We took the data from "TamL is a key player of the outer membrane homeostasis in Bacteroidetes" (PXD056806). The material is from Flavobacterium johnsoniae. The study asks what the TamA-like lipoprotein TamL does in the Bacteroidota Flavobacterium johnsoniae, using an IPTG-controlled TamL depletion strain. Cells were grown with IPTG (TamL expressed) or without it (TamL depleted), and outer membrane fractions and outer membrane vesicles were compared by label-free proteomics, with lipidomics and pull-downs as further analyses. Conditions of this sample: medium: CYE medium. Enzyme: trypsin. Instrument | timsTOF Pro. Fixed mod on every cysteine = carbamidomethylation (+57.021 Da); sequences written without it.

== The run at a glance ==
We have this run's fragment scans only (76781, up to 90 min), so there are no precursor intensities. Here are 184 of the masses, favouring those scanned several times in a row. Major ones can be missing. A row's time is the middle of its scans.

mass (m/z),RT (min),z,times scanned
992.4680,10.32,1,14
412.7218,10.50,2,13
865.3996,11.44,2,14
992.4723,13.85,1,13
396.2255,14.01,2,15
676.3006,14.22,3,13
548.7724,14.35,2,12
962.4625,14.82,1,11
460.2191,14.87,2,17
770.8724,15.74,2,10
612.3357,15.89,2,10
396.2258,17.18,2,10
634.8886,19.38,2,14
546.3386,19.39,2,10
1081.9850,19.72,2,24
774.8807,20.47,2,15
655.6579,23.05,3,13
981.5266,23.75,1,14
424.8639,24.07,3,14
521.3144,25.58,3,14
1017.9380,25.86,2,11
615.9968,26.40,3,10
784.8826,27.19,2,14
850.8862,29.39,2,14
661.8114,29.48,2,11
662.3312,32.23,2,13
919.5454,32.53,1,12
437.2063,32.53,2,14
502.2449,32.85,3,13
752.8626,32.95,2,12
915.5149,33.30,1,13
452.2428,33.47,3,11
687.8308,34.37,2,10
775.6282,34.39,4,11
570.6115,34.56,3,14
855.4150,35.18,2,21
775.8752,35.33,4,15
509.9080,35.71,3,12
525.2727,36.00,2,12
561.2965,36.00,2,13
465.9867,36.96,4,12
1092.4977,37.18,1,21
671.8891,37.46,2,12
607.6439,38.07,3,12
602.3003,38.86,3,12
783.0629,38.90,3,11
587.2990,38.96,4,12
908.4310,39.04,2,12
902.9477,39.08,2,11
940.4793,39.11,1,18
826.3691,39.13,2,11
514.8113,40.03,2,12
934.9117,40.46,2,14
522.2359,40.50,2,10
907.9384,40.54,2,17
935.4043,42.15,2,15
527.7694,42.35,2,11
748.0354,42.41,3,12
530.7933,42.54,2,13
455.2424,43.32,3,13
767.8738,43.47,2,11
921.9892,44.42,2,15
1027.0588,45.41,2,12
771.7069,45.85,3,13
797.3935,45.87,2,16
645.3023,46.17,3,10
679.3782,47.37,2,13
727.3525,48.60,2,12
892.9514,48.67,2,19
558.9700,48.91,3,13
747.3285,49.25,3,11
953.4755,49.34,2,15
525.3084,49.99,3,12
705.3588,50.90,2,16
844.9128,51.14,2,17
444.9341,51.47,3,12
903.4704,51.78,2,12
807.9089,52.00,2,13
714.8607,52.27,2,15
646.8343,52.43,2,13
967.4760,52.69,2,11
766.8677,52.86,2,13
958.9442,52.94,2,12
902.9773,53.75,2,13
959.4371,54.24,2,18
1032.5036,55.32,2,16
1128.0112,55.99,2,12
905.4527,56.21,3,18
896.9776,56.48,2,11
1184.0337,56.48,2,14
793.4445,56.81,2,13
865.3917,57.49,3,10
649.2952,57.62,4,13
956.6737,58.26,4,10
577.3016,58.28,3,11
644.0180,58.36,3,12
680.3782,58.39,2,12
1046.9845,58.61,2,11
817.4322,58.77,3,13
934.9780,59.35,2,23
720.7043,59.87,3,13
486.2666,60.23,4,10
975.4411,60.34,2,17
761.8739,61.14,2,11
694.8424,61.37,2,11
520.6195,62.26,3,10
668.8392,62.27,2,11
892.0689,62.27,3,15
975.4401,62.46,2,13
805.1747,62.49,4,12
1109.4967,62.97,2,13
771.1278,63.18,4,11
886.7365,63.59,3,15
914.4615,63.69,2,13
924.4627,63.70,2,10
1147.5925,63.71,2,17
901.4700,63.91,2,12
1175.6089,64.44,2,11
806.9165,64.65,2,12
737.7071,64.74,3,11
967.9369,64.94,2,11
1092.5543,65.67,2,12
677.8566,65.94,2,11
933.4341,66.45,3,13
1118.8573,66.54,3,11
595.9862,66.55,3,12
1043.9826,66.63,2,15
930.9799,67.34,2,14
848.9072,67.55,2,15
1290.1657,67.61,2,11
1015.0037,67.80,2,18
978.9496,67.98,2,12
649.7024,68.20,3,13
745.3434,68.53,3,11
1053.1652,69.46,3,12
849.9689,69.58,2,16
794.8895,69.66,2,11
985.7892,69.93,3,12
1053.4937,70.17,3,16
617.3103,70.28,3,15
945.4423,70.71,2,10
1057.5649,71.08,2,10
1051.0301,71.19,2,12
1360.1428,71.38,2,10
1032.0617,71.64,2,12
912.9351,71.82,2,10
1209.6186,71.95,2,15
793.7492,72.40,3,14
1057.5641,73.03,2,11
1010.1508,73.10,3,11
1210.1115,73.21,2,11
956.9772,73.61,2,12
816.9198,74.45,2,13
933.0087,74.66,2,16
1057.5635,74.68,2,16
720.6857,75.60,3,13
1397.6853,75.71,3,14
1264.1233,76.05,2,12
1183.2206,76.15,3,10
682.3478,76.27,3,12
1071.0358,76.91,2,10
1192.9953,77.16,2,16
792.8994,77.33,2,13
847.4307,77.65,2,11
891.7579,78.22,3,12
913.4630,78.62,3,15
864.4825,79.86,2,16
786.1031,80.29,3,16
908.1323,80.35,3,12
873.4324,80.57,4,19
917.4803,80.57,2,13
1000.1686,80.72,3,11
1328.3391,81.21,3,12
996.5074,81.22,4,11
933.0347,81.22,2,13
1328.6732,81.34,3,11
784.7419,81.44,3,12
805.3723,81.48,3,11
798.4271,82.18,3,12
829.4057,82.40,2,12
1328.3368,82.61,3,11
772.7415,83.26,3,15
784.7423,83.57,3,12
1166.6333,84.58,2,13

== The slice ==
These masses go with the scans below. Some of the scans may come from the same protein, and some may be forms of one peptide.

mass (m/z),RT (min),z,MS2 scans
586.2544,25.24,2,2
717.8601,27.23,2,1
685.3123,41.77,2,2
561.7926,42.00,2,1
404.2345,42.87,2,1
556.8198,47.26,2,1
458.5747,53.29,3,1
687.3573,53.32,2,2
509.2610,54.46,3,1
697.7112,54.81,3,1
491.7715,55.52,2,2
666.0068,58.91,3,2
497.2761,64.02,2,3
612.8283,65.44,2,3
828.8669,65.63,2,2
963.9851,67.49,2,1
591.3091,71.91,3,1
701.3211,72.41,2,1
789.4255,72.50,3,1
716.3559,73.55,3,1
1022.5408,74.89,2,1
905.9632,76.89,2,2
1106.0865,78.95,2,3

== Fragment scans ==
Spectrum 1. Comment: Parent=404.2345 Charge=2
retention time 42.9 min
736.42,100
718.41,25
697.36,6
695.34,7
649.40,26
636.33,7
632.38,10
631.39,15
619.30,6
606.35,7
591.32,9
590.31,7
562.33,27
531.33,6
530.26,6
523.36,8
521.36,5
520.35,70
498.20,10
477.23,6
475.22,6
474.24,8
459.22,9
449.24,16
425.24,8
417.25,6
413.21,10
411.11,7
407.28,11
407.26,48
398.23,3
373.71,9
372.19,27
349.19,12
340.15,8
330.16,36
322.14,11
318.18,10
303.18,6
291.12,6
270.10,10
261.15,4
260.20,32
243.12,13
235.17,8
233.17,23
Match: ASELFLK (0.99)
Explained peaks: {"260.20": "y2", "270.10": "b3-H2O", "330.16": "SEL internal", "407.26": "y3", "477.23": "SELF internal", "520.35": "y4", "530.26": "b5-H2O", "631.39": "y5-H2O", "649.40": "y5", "718.41": "y6-H2O", "736.42": "y6"}

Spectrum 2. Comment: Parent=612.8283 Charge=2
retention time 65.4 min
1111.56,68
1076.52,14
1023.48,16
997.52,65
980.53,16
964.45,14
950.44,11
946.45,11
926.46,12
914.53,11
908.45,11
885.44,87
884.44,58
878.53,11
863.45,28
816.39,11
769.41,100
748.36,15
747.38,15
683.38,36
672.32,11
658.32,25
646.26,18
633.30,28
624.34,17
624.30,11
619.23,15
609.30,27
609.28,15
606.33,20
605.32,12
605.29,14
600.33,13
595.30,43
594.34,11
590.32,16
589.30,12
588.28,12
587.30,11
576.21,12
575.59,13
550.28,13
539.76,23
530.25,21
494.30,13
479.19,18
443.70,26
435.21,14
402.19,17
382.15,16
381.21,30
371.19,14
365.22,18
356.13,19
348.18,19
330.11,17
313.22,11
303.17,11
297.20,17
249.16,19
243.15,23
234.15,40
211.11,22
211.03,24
Match: LNLDSTSLFSK (0.99)
Explained peaks: {"211.11": "b2-NH3", "234.15": "y2", "313.22": "a3", "381.21": "y3", "494.30": "y4", "769.41": "y7", "884.44": "y8", "997.52": "y9", "1111.56": "y10"}

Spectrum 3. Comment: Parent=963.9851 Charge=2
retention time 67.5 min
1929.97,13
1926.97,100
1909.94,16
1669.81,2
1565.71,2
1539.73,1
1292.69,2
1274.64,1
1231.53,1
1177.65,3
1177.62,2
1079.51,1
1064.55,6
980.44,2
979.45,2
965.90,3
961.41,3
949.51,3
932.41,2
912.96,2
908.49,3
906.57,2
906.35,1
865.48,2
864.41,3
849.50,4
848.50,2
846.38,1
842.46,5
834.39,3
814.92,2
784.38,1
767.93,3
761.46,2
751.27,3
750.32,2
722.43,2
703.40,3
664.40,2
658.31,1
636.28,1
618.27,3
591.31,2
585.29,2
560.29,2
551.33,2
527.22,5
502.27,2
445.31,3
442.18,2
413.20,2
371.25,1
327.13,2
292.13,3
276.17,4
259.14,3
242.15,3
Match: DMFKNNIDTSPIYQLK (0.90)
Explained peaks: {"551.33": "y4", "618.27": "b5-H2O", "636.28": "b5", "664.40": "y5", "750.32": "b6", "761.46": "y6", "834.39": "b14(2+)", "846.38": "b7-NH3", "848.50": "y7", "961.41": "b8-NH3", "1064.55": "y9", "1177.65": "y10", "1539.73": "b13", "1926.97": "prec"}

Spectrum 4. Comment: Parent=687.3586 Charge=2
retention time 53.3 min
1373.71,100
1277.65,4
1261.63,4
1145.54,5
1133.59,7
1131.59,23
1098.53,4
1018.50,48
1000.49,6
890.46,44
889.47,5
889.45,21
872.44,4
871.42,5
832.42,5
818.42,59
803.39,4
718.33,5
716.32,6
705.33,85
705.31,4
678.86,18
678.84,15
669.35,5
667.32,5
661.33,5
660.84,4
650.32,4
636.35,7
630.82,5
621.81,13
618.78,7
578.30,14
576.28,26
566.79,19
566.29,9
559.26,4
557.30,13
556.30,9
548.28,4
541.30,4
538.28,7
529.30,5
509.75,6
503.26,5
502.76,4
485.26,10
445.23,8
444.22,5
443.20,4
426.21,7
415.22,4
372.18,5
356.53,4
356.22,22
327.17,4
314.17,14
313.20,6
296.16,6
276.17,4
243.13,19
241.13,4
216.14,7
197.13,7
Match: IELEALEYHTR (0.99)
Explained peaks: {"243.13": "b2", "276.17": "y2", "296.16": "LEA-H2O internal", "314.17": "LEA internal", "356.22": "b3", "445.23": "y7(2+)", "485.26": "b4", "509.75": "y8(2+)", "538.28": "b5-H2O", "556.30": "b5", "559.26": "y4-NH3", "566.29": "y9(2+)", "576.28": "y4", "621.81": "y10-H2O(2+)", "630.82": "y10(2+)", "678.84": "prec-NH3(2+)", "705.33": "y5", "818.42": "y6", "872.44": "y7-NH3", "889.45": "y7", "1000.49": "y8-H2O", "1018.50": "y8", "1131.59": "y9", "1373.71": "prec"}

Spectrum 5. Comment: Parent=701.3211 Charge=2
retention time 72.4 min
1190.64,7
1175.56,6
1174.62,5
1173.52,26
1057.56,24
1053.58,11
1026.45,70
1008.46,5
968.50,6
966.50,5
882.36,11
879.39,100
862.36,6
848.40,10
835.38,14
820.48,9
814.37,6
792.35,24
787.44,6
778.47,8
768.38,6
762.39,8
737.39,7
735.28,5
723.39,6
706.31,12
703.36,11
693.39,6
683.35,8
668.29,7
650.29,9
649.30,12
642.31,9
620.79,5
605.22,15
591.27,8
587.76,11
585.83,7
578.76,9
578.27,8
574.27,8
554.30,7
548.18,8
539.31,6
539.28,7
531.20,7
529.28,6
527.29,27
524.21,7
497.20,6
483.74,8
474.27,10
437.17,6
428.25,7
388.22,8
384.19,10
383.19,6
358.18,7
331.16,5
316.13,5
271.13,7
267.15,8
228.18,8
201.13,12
Match: DIFFSSDWEQK (0.90)
Explained peaks: {"358.18": "b3-H2O", "437.17": "FSSD internal", "578.27": "y9-H2O(2+)", "578.76": "y9-NH3(2+)", "792.35": "y6", "862.36": "y7-NH3", "879.39": "y7", "1008.46": "y8-H2O", "1026.45": "y8", "1173.52": "y9"}

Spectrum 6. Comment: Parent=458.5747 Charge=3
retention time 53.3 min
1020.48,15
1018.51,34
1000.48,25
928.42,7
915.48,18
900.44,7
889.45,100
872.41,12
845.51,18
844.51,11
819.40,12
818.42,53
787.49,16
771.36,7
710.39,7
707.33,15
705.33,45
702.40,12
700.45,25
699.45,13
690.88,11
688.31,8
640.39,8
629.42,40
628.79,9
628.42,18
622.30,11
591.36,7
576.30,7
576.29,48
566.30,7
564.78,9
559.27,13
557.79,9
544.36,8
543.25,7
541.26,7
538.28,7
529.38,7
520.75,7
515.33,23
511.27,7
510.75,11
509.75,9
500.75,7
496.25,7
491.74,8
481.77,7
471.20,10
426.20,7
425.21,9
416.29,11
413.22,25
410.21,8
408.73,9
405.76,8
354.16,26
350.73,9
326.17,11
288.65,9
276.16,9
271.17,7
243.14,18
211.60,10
The same neutral mass as scan 4, in a different charge state and at about the same time. Shared peaks include that scan's y2, y4, y5, y6, y7, y8, y8(2+) and y9(2+).
Match: IELEALEYHTR (0.99)
Explained peaks: {"243.14": "b2", "276.16": "y2", "288.65": "y4(2+)", "413.22": "y3", "500.75": "y8-H2O(2+)", "509.75": "y8(2+)", "538.28": "b5-H2O", "559.27": "y4-NH3", "566.30": "y9(2+)", "576.29": "y4", "622.30": "y10-NH3(2+)", "688.31": "y5-NH3", "705.33": "y5", "818.42": "y6", "872.41": "y7-NH3", "889.45": "y7", "1000.48": "y8-H2O", "1018.51": "y8"}

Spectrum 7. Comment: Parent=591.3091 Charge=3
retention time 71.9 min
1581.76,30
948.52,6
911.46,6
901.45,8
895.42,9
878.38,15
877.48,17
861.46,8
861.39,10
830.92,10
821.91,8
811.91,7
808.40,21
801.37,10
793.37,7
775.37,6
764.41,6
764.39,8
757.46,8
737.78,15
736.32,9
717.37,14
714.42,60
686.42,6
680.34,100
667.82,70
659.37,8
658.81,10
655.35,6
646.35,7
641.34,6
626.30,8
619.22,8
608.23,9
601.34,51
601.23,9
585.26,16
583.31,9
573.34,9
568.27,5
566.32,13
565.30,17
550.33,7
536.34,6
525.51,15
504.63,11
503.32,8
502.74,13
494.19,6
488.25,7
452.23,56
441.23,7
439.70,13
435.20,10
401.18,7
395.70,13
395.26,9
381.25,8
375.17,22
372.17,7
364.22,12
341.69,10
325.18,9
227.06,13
Match: IPNYLLYSQDIYNR (0.99)
Explained peaks: {"375.17": "PNY internal", "395.70": "y6-H2O(2+)", "435.20": "y3-NH3", "439.70": "y7-NH3(2+)", "452.23": "y3", "488.25": "b4", "494.19": "YSQD internal", "565.30": "y4", "573.34": "a5", "583.31": "b5-H2O", "601.34": "b5", "680.34": "y5", "686.42": "a6", "714.42": "b6", "808.40": "y6", "877.48": "b7", "895.42": "y7"}

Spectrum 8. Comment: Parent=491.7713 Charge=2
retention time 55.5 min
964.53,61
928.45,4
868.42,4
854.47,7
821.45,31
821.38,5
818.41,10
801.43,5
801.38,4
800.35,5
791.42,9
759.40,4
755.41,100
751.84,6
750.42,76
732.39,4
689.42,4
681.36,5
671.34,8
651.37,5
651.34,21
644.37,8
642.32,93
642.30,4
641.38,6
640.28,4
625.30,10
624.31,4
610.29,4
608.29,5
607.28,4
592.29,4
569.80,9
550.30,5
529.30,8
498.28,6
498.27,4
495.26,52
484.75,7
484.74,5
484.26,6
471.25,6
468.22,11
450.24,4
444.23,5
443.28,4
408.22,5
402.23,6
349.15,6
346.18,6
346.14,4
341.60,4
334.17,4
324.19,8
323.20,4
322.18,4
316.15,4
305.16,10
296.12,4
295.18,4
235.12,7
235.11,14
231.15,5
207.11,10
Match: QVLFSNFK (0.99)
Explained peaks: {"323.20": "b3-H2O", "324.19": "b3-NH3", "349.15": "FSN internal", "408.22": "y3", "495.26": "y4", "624.31": "y5-H2O", "625.30": "y5-NH3", "642.32": "y5", "671.34": "b6-H2O", "755.41": "y6", "818.41": "b7-H2O", "854.47": "y7"}
Looks chimeric with: YAVTDLFR [z=2] - b2 235.11, y4 550.30, y5 651.34, y6 750.42, y7 821.45

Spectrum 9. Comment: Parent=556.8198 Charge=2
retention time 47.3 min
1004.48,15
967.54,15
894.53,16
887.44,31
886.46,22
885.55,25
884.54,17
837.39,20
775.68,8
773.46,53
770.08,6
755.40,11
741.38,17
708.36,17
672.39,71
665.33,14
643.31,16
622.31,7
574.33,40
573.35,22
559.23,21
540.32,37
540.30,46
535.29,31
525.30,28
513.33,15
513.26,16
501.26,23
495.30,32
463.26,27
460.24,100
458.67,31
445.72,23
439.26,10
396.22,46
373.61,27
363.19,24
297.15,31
Match: GGNLVVIPSEK (0.99)
Explained peaks: {"363.19": "y3", "460.24": "y4", "540.32": "b6", "672.39": "y6", "884.54": "y8"}

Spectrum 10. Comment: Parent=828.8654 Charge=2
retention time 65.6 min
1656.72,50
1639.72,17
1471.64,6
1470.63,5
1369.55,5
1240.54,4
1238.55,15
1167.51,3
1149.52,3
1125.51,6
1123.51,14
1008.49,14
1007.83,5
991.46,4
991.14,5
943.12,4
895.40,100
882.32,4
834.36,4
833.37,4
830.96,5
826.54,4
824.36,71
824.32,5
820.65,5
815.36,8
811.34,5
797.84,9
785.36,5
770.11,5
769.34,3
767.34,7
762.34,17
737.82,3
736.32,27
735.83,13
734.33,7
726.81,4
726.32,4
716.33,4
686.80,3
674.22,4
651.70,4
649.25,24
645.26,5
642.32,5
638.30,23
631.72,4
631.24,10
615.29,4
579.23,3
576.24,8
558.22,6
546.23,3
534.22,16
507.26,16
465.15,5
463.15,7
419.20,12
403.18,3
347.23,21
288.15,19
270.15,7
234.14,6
Match: SVTMDDIAGEMCISK (0.99)
Explained peaks: {"234.14": "y2", "270.15": "b3-H2O", "288.15": "b3", "347.23": "y3", "419.20": "b4", "463.15": "TMDD internal", "507.26": "y4", "534.22": "b5", "631.24": "b6-H2O", "638.30": "y5", "649.25": "b6", "726.81": "y13-H2O(2+)", "735.83": "y13(2+)", "762.34": "b7", "767.34": "y6", "785.36": "y14(2+)", "815.36": "b8-H2O", "824.36": "y7", "833.37": "b8", "895.40": "y8", "991.46": "y9-NH3", "1008.49": "y9", "1123.51": "y10", "1238.55": "y11", "1470.63": "y13", "1471.64": "y13 iso1", "1656.72": "prec"}

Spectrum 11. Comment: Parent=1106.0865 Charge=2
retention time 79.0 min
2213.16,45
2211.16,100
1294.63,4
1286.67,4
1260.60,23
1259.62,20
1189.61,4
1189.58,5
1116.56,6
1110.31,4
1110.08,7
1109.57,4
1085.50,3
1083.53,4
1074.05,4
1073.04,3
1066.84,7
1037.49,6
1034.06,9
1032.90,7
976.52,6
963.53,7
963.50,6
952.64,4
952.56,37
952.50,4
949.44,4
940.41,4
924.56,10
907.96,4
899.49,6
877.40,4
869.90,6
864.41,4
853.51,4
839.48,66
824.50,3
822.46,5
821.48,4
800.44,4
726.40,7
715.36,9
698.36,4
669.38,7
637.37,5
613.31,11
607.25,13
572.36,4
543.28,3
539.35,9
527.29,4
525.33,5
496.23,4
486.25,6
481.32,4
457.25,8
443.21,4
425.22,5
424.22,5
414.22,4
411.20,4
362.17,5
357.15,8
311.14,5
Match: VWQAGAILLPVNSVGVMGDER (0.90)
Explained peaks: {"414.22": "b3", "443.21": "WQAG internal", "607.25": "y5", "613.31": "b6", "726.40": "b7", "821.48": "b8-H2O", "822.46": "b8-NH3", "839.48": "b8", "899.49": "y18(2+)", "924.56": "a9", "949.44": "y9", "952.56": "b9", "963.50": "y19(2+)", "1259.62": "y12", "2211.16": "prec"}

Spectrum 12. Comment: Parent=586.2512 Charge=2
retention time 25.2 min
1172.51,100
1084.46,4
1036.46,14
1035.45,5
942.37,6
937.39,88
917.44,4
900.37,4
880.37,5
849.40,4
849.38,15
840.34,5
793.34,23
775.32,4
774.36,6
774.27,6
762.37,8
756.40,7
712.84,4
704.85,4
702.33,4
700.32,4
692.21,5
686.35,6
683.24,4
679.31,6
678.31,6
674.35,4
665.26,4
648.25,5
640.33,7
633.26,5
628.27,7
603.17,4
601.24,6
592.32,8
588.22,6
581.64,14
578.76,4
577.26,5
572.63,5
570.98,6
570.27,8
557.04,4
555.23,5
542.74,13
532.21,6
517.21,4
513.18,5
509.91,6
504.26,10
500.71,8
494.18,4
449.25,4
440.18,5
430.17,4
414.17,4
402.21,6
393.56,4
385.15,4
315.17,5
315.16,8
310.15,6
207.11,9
Match: SFGSDEECLK (0.99)
Explained peaks: {"207.11": "a2", "402.21": "y3-H2O", "494.18": "b5", "532.21": "EECL internal", "542.74": "y9(2+)", "678.31": "y5", "775.32": "y6-H2O", "793.34": "y6", "880.37": "y7", "937.39": "y8", "1084.46": "y9"}

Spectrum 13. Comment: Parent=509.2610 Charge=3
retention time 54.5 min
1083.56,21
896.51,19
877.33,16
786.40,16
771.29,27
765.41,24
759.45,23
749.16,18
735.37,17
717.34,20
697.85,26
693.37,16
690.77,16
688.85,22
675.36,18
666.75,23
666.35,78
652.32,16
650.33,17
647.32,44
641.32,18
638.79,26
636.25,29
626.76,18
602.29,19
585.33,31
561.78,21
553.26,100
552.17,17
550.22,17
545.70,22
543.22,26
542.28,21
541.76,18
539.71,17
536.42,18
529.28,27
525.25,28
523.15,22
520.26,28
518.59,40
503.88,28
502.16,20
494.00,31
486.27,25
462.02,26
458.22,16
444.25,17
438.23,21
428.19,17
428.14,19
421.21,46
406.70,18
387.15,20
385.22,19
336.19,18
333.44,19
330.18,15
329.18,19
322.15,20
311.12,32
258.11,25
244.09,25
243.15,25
Match: KNEFQNVLDQYK (0.99)
Explained peaks: {"243.15": "b2", "421.21": "y3-NH3", "438.23": "y3", "553.26": "y4", "647.32": "b5", "666.35": "y5", "765.41": "y6"}

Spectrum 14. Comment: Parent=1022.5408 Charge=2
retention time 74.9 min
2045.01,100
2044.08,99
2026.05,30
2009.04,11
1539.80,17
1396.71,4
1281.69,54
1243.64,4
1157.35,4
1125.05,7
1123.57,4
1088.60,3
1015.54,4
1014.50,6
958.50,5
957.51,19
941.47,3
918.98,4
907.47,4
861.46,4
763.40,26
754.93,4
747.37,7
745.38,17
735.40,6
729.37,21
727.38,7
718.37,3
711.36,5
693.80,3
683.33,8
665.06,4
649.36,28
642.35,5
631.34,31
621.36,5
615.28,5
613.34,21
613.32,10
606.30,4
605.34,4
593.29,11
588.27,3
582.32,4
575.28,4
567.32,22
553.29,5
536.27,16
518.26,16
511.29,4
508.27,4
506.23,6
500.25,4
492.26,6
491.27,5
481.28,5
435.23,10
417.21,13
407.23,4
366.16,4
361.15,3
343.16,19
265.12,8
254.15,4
Match: no confident match

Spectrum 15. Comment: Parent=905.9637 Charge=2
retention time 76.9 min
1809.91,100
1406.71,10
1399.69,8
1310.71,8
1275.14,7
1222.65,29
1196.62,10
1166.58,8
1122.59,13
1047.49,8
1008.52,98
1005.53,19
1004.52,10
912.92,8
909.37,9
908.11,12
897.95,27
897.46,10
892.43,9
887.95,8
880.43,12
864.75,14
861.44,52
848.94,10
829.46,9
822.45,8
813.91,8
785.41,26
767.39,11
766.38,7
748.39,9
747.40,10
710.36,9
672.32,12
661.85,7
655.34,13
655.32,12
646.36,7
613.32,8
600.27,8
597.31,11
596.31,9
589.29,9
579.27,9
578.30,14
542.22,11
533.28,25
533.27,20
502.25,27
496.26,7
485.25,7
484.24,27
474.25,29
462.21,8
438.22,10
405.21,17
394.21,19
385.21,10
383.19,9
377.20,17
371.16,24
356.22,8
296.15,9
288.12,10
Match: TADTISTIFNTLQTER (0.99)
Explained peaks: {"288.12": "b3", "371.16": "b4-H2O", "405.21": "y3", "484.24": "b5-H2O", "502.25": "b5", "533.27": "y4", "589.29": "b6", "646.36": "y5", "655.34": "y11(2+)", "672.32": "b7-H2O", "747.40": "y6", "785.41": "b8-H2O", "861.44": "y7", "897.46": "prec-NH3(2+)", "1008.52": "y8", "1047.49": "b10-NH3", "1222.65": "y10", "1406.71": "b13"}

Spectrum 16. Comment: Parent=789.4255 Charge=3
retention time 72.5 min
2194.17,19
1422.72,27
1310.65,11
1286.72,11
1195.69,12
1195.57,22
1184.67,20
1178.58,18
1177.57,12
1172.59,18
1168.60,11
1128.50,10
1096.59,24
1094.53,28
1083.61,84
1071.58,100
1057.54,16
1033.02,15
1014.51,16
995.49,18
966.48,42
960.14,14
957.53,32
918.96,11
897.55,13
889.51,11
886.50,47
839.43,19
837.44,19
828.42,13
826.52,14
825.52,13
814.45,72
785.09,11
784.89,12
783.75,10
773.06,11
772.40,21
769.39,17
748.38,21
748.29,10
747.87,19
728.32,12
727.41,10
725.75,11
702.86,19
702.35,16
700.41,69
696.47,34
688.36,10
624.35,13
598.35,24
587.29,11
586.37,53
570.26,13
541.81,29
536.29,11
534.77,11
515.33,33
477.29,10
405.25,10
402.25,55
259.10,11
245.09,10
Match: IVLKEIEQELNDQNNAINIR (0.99)
Explained peaks: {"402.25": "y3", "477.29": "b8(2+)", "515.33": "y4", "541.81": "b9(2+)", "586.37": "y5", "598.35": "b10(2+)", "696.47": "b6", "700.41": "y6", "783.75": "prec-NH3(3+)", "814.45": "y7", "825.52": "b7", "826.52": "b7 iso1", "1057.54": "y9", "1096.59": "b19(2+)", "1195.69": "b10"}

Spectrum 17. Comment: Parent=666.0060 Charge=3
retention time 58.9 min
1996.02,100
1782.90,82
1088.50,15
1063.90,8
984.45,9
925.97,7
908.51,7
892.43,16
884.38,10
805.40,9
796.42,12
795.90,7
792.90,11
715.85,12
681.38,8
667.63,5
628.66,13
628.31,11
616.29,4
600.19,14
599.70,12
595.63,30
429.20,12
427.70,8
Match: NVPVRDYEDLKDYIEK (0.90)
Explained peaks: {"681.38": "b6", "715.85": "y11(2+)", "908.51": "y7", "1088.50": "b9", "1782.90": "y14", "1996.02": "prec"}

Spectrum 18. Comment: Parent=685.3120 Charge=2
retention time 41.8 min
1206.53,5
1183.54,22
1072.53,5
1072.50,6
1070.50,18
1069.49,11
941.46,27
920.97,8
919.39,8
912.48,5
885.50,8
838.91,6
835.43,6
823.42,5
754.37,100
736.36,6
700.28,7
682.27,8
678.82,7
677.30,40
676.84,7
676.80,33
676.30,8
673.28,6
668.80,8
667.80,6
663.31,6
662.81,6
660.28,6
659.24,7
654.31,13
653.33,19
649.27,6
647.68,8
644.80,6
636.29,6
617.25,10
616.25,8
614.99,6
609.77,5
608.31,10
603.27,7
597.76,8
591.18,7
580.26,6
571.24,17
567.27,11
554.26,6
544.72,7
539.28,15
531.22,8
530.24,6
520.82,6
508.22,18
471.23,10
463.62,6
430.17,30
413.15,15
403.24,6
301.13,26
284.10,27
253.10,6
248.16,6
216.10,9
Match: WNEWTNYQTK (0.99)
Explained peaks: {"248.16": "y2", "284.10": "b2-NH3", "301.13": "b2", "413.15": "b3-NH3", "430.17": "b3", "539.28": "y4", "616.25": "b4", "636.29": "y5-NH3", "653.33": "y5", "676.30": "prec-H2O(2+)", "676.80": "prec-NH3(2+)", "677.30": "prec-NH3(2+) iso1", "700.28": "b5-NH3", "736.36": "y6-H2O", "754.37": "y6", "1069.49": "y8", "1183.54": "y9"}

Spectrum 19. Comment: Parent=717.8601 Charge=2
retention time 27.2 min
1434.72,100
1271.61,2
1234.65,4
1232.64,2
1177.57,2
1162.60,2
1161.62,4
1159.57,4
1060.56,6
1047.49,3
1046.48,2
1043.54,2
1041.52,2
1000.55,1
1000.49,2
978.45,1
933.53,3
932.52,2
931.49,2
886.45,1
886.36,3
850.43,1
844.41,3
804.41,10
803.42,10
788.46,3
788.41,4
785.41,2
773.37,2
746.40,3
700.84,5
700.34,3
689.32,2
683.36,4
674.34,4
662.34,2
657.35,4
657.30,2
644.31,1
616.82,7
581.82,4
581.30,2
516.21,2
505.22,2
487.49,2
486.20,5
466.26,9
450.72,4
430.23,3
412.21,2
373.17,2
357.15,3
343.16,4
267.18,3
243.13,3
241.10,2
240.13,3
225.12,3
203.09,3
Match: AMATEKGVEELEK (0.99)
Explained peaks: {"203.09": "b2", "357.15": "b4-H2O", "430.23": "ATEK internal", "466.26": "y8(2+)", "486.20": "b5-H2O", "581.30": "y10(2+)", "616.82": "y11(2+)", "689.32": "b7", "746.40": "y6", "785.41": "y7-H2O", "788.41": "b8", "803.42": "y7", "804.41": "y7 iso1", "931.49": "y8", "1043.54": "y9-NH3", "1046.48": "b10", "1060.56": "y9", "1159.57": "b11", "1161.62": "y10", "1232.64": "y11", "1271.61": "b12-NH3", "1434.72": "prec"}

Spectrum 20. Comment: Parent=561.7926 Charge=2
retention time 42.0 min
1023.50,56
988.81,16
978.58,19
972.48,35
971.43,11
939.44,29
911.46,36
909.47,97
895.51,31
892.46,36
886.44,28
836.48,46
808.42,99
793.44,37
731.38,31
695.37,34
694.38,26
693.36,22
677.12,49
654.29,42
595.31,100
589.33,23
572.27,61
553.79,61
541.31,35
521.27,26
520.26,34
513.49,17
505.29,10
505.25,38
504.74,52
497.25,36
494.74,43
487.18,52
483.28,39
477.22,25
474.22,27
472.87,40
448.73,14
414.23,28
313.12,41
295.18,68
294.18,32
Match: VNTNVVSDFK (0.99)
Explained peaks: {"294.18": "y2", "414.23": "TNVV internal", "595.31": "y5", "694.38": "y6", "808.42": "y7", "909.47": "y8", "1023.50": "y9"}

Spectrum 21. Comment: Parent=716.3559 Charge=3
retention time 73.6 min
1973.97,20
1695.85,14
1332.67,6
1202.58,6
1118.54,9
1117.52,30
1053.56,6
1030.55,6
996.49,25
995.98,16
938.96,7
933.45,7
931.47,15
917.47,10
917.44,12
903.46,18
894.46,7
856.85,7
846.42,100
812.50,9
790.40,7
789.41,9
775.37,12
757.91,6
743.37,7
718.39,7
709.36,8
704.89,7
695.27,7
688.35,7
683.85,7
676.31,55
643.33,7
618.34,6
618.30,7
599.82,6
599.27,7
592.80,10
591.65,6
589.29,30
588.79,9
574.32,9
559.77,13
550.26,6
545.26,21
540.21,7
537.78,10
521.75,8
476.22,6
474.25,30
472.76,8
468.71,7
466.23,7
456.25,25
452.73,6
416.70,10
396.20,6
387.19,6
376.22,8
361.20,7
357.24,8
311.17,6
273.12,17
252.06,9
Match: GVDAGDRFLGELAGISDPETK (0.90)
Explained peaks: {"456.25": "y4-H2O", "466.23": "b9(2+)", "474.25": "y4", "550.26": "b11-H2O(2+)", "589.29": "y5", "676.31": "y6", "789.41": "y7", "846.42": "y8", "894.46": "y17-NH3(2+)", "917.47": "y9", "931.47": "b9", "995.98": "y19(2+)", "996.49": "y19(2+) iso1", "1030.55": "y10", "1117.52": "b11", "1973.97": "y19-NH3"}

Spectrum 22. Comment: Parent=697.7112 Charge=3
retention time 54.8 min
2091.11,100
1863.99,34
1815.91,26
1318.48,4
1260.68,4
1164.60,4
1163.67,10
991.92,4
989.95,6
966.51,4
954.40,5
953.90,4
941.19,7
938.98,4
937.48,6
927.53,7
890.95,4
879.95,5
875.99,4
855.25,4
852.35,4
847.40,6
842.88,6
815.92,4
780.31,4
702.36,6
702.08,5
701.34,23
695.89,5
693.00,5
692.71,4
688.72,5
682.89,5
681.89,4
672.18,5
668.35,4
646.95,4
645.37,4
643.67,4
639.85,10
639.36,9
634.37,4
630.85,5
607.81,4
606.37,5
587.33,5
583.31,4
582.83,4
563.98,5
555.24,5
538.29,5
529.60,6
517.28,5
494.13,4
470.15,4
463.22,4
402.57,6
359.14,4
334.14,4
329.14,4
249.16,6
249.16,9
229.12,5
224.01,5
Match: NIDTGKKPYFIIPEAEQK (0.60); else something unlisted (0.40)
Explained peaks: {"639.36": "b11(2+)", "695.89": "b12(2+)", "701.34": "y6", "927.53": "y8", "1164.60": "b10", "1260.68": "b11-NH3", "1863.99": "y16", "2091.11": "prec"}

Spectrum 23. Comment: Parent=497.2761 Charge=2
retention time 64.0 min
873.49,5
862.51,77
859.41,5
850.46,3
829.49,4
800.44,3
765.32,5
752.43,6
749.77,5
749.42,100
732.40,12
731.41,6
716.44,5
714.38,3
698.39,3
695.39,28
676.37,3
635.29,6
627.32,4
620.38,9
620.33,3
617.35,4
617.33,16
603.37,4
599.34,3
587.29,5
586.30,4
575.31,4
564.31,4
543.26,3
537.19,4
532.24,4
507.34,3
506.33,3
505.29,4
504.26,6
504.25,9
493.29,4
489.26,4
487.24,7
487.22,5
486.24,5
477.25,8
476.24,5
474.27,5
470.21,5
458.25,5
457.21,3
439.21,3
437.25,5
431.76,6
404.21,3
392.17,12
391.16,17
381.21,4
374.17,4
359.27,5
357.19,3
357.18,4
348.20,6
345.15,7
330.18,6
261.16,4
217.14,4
Match: MLENFLVK (0.99)
Explained peaks: {"217.14": "a2", "357.18": "LEN internal", "359.27": "y3", "374.17": "b3", "391.16": "ENF internal", "431.76": "y7(2+)", "470.21": "b4-H2O", "504.25": "LENF internal", "506.33": "y4", "620.38": "y5", "635.29": "b5", "731.41": "y6-H2O", "732.40": "y6-NH3", "749.42": "y6", "862.51": "y7"}

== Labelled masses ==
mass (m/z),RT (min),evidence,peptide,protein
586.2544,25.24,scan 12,SFGSDEECLK,WGR domain protein (A5FAP3)
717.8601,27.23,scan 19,AMATEKGVEELEK,"Transcriptional regulator, TetR family (A0A1M5H387)"
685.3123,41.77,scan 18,WNEWTNYQTK,WGR domain protein (A5FAP3)
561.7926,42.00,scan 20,VNTNVVSDFK,Conserved hypothetical membrane protein (A5FH48)
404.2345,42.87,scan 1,ASELFLK,"Transcriptional regulator, TetR family (A0A1M5H387)"
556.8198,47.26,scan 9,GGNLVVIPSEK,Conserved hypothetical membrane protein (A5FH48)
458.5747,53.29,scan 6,IELEALEYHTR,"Transcriptional regulator, TetR family (A0A1M5H387)"
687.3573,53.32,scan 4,IELEALEYHTR,"Transcriptional regulator, TetR family (A0A1M5H387)"
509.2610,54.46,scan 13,KNEFQNVLDQYK,guaA
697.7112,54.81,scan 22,NIDTGKKPYFIIPEAEQK (uncertain),"Conserved hypothetical membrane protein (A5FH48), if the peptide is right"
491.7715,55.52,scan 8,QVLFSNFK,MscS Mechanosensitive ion channel (A5FI89)
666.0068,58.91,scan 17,NVPVRDYEDLKDYIEK,GH3 auxin-responsive promoter (A0A1M5HMD0)
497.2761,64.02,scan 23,MLENFLVK,guaA
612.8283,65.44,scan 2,LNLDSTSLFSK,WGR domain protein (A5FAP3)
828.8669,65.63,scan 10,SVTMDDIAGEMCISK,"Transcriptional regulator, TetR family (A0A1M5H387)"
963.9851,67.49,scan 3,DMFKNNIDTSPIYQLK,"Transcriptional regulator, TetR family (A0A1M5H387)"
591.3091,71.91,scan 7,IPNYLLYSQDIYNR,WGR domain protein (A5FAP3)
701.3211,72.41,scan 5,DIFFSSDWEQK,2TM domain-containing protein (A0A1M5JE43)
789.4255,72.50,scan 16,IVLKEIEQELNDQNNAINIR,MscS Mechanosensitive ion channel (A5FI89)
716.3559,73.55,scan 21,GVDAGDRFLGELAGISDPETK,guaA
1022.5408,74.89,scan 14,unassigned,-
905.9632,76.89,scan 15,TADTISTIFNTLQTER,Conserved hypothetical membrane protein (A5FH48)
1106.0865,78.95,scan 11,VWQAGAILLPVNSVGVMGDER,guaA

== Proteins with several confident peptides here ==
- Scans 1, 3, 4, 6, 10 and 19: 5 peptides of Transcriptional regulator, TetR family (SAMN05444388_101685, A0A1M5H387). These scans cover residues 9-15, 20-34, 86-101 and 169-192 of its 199 residues.
- Scans 2, 7, 12 and 18: 4 peptides of WGR domain protein (Fjoh_4733, A5FAP3). These scans cover residues 42-51, 716-726, 785-794 and 815-828 of its 1030 residues.
- Scans 8 and 16: 2 peptides of MscS Mechanosensitive ion channel (Fjoh_2049, A5FI89). These scans cover residues 110-129 and 768-775 of its 783 residues.
- Scans 9, 15 and 20: 3 peptides of Conserved hypothetical membrane protein (Fjoh_2450, A5FH48). These scans cover residues 371-381 and 587-612 of its 640 residues. Scan 22 may belong here too.
- Scans 11, 13, 21 and 23: 4 peptides of GMP synthase [glutamine-hydrolyzing] (guaA, A5FHB4). These scans cover residues 179-186, 253-264, 272-292 and 428-448 of its 509 residues.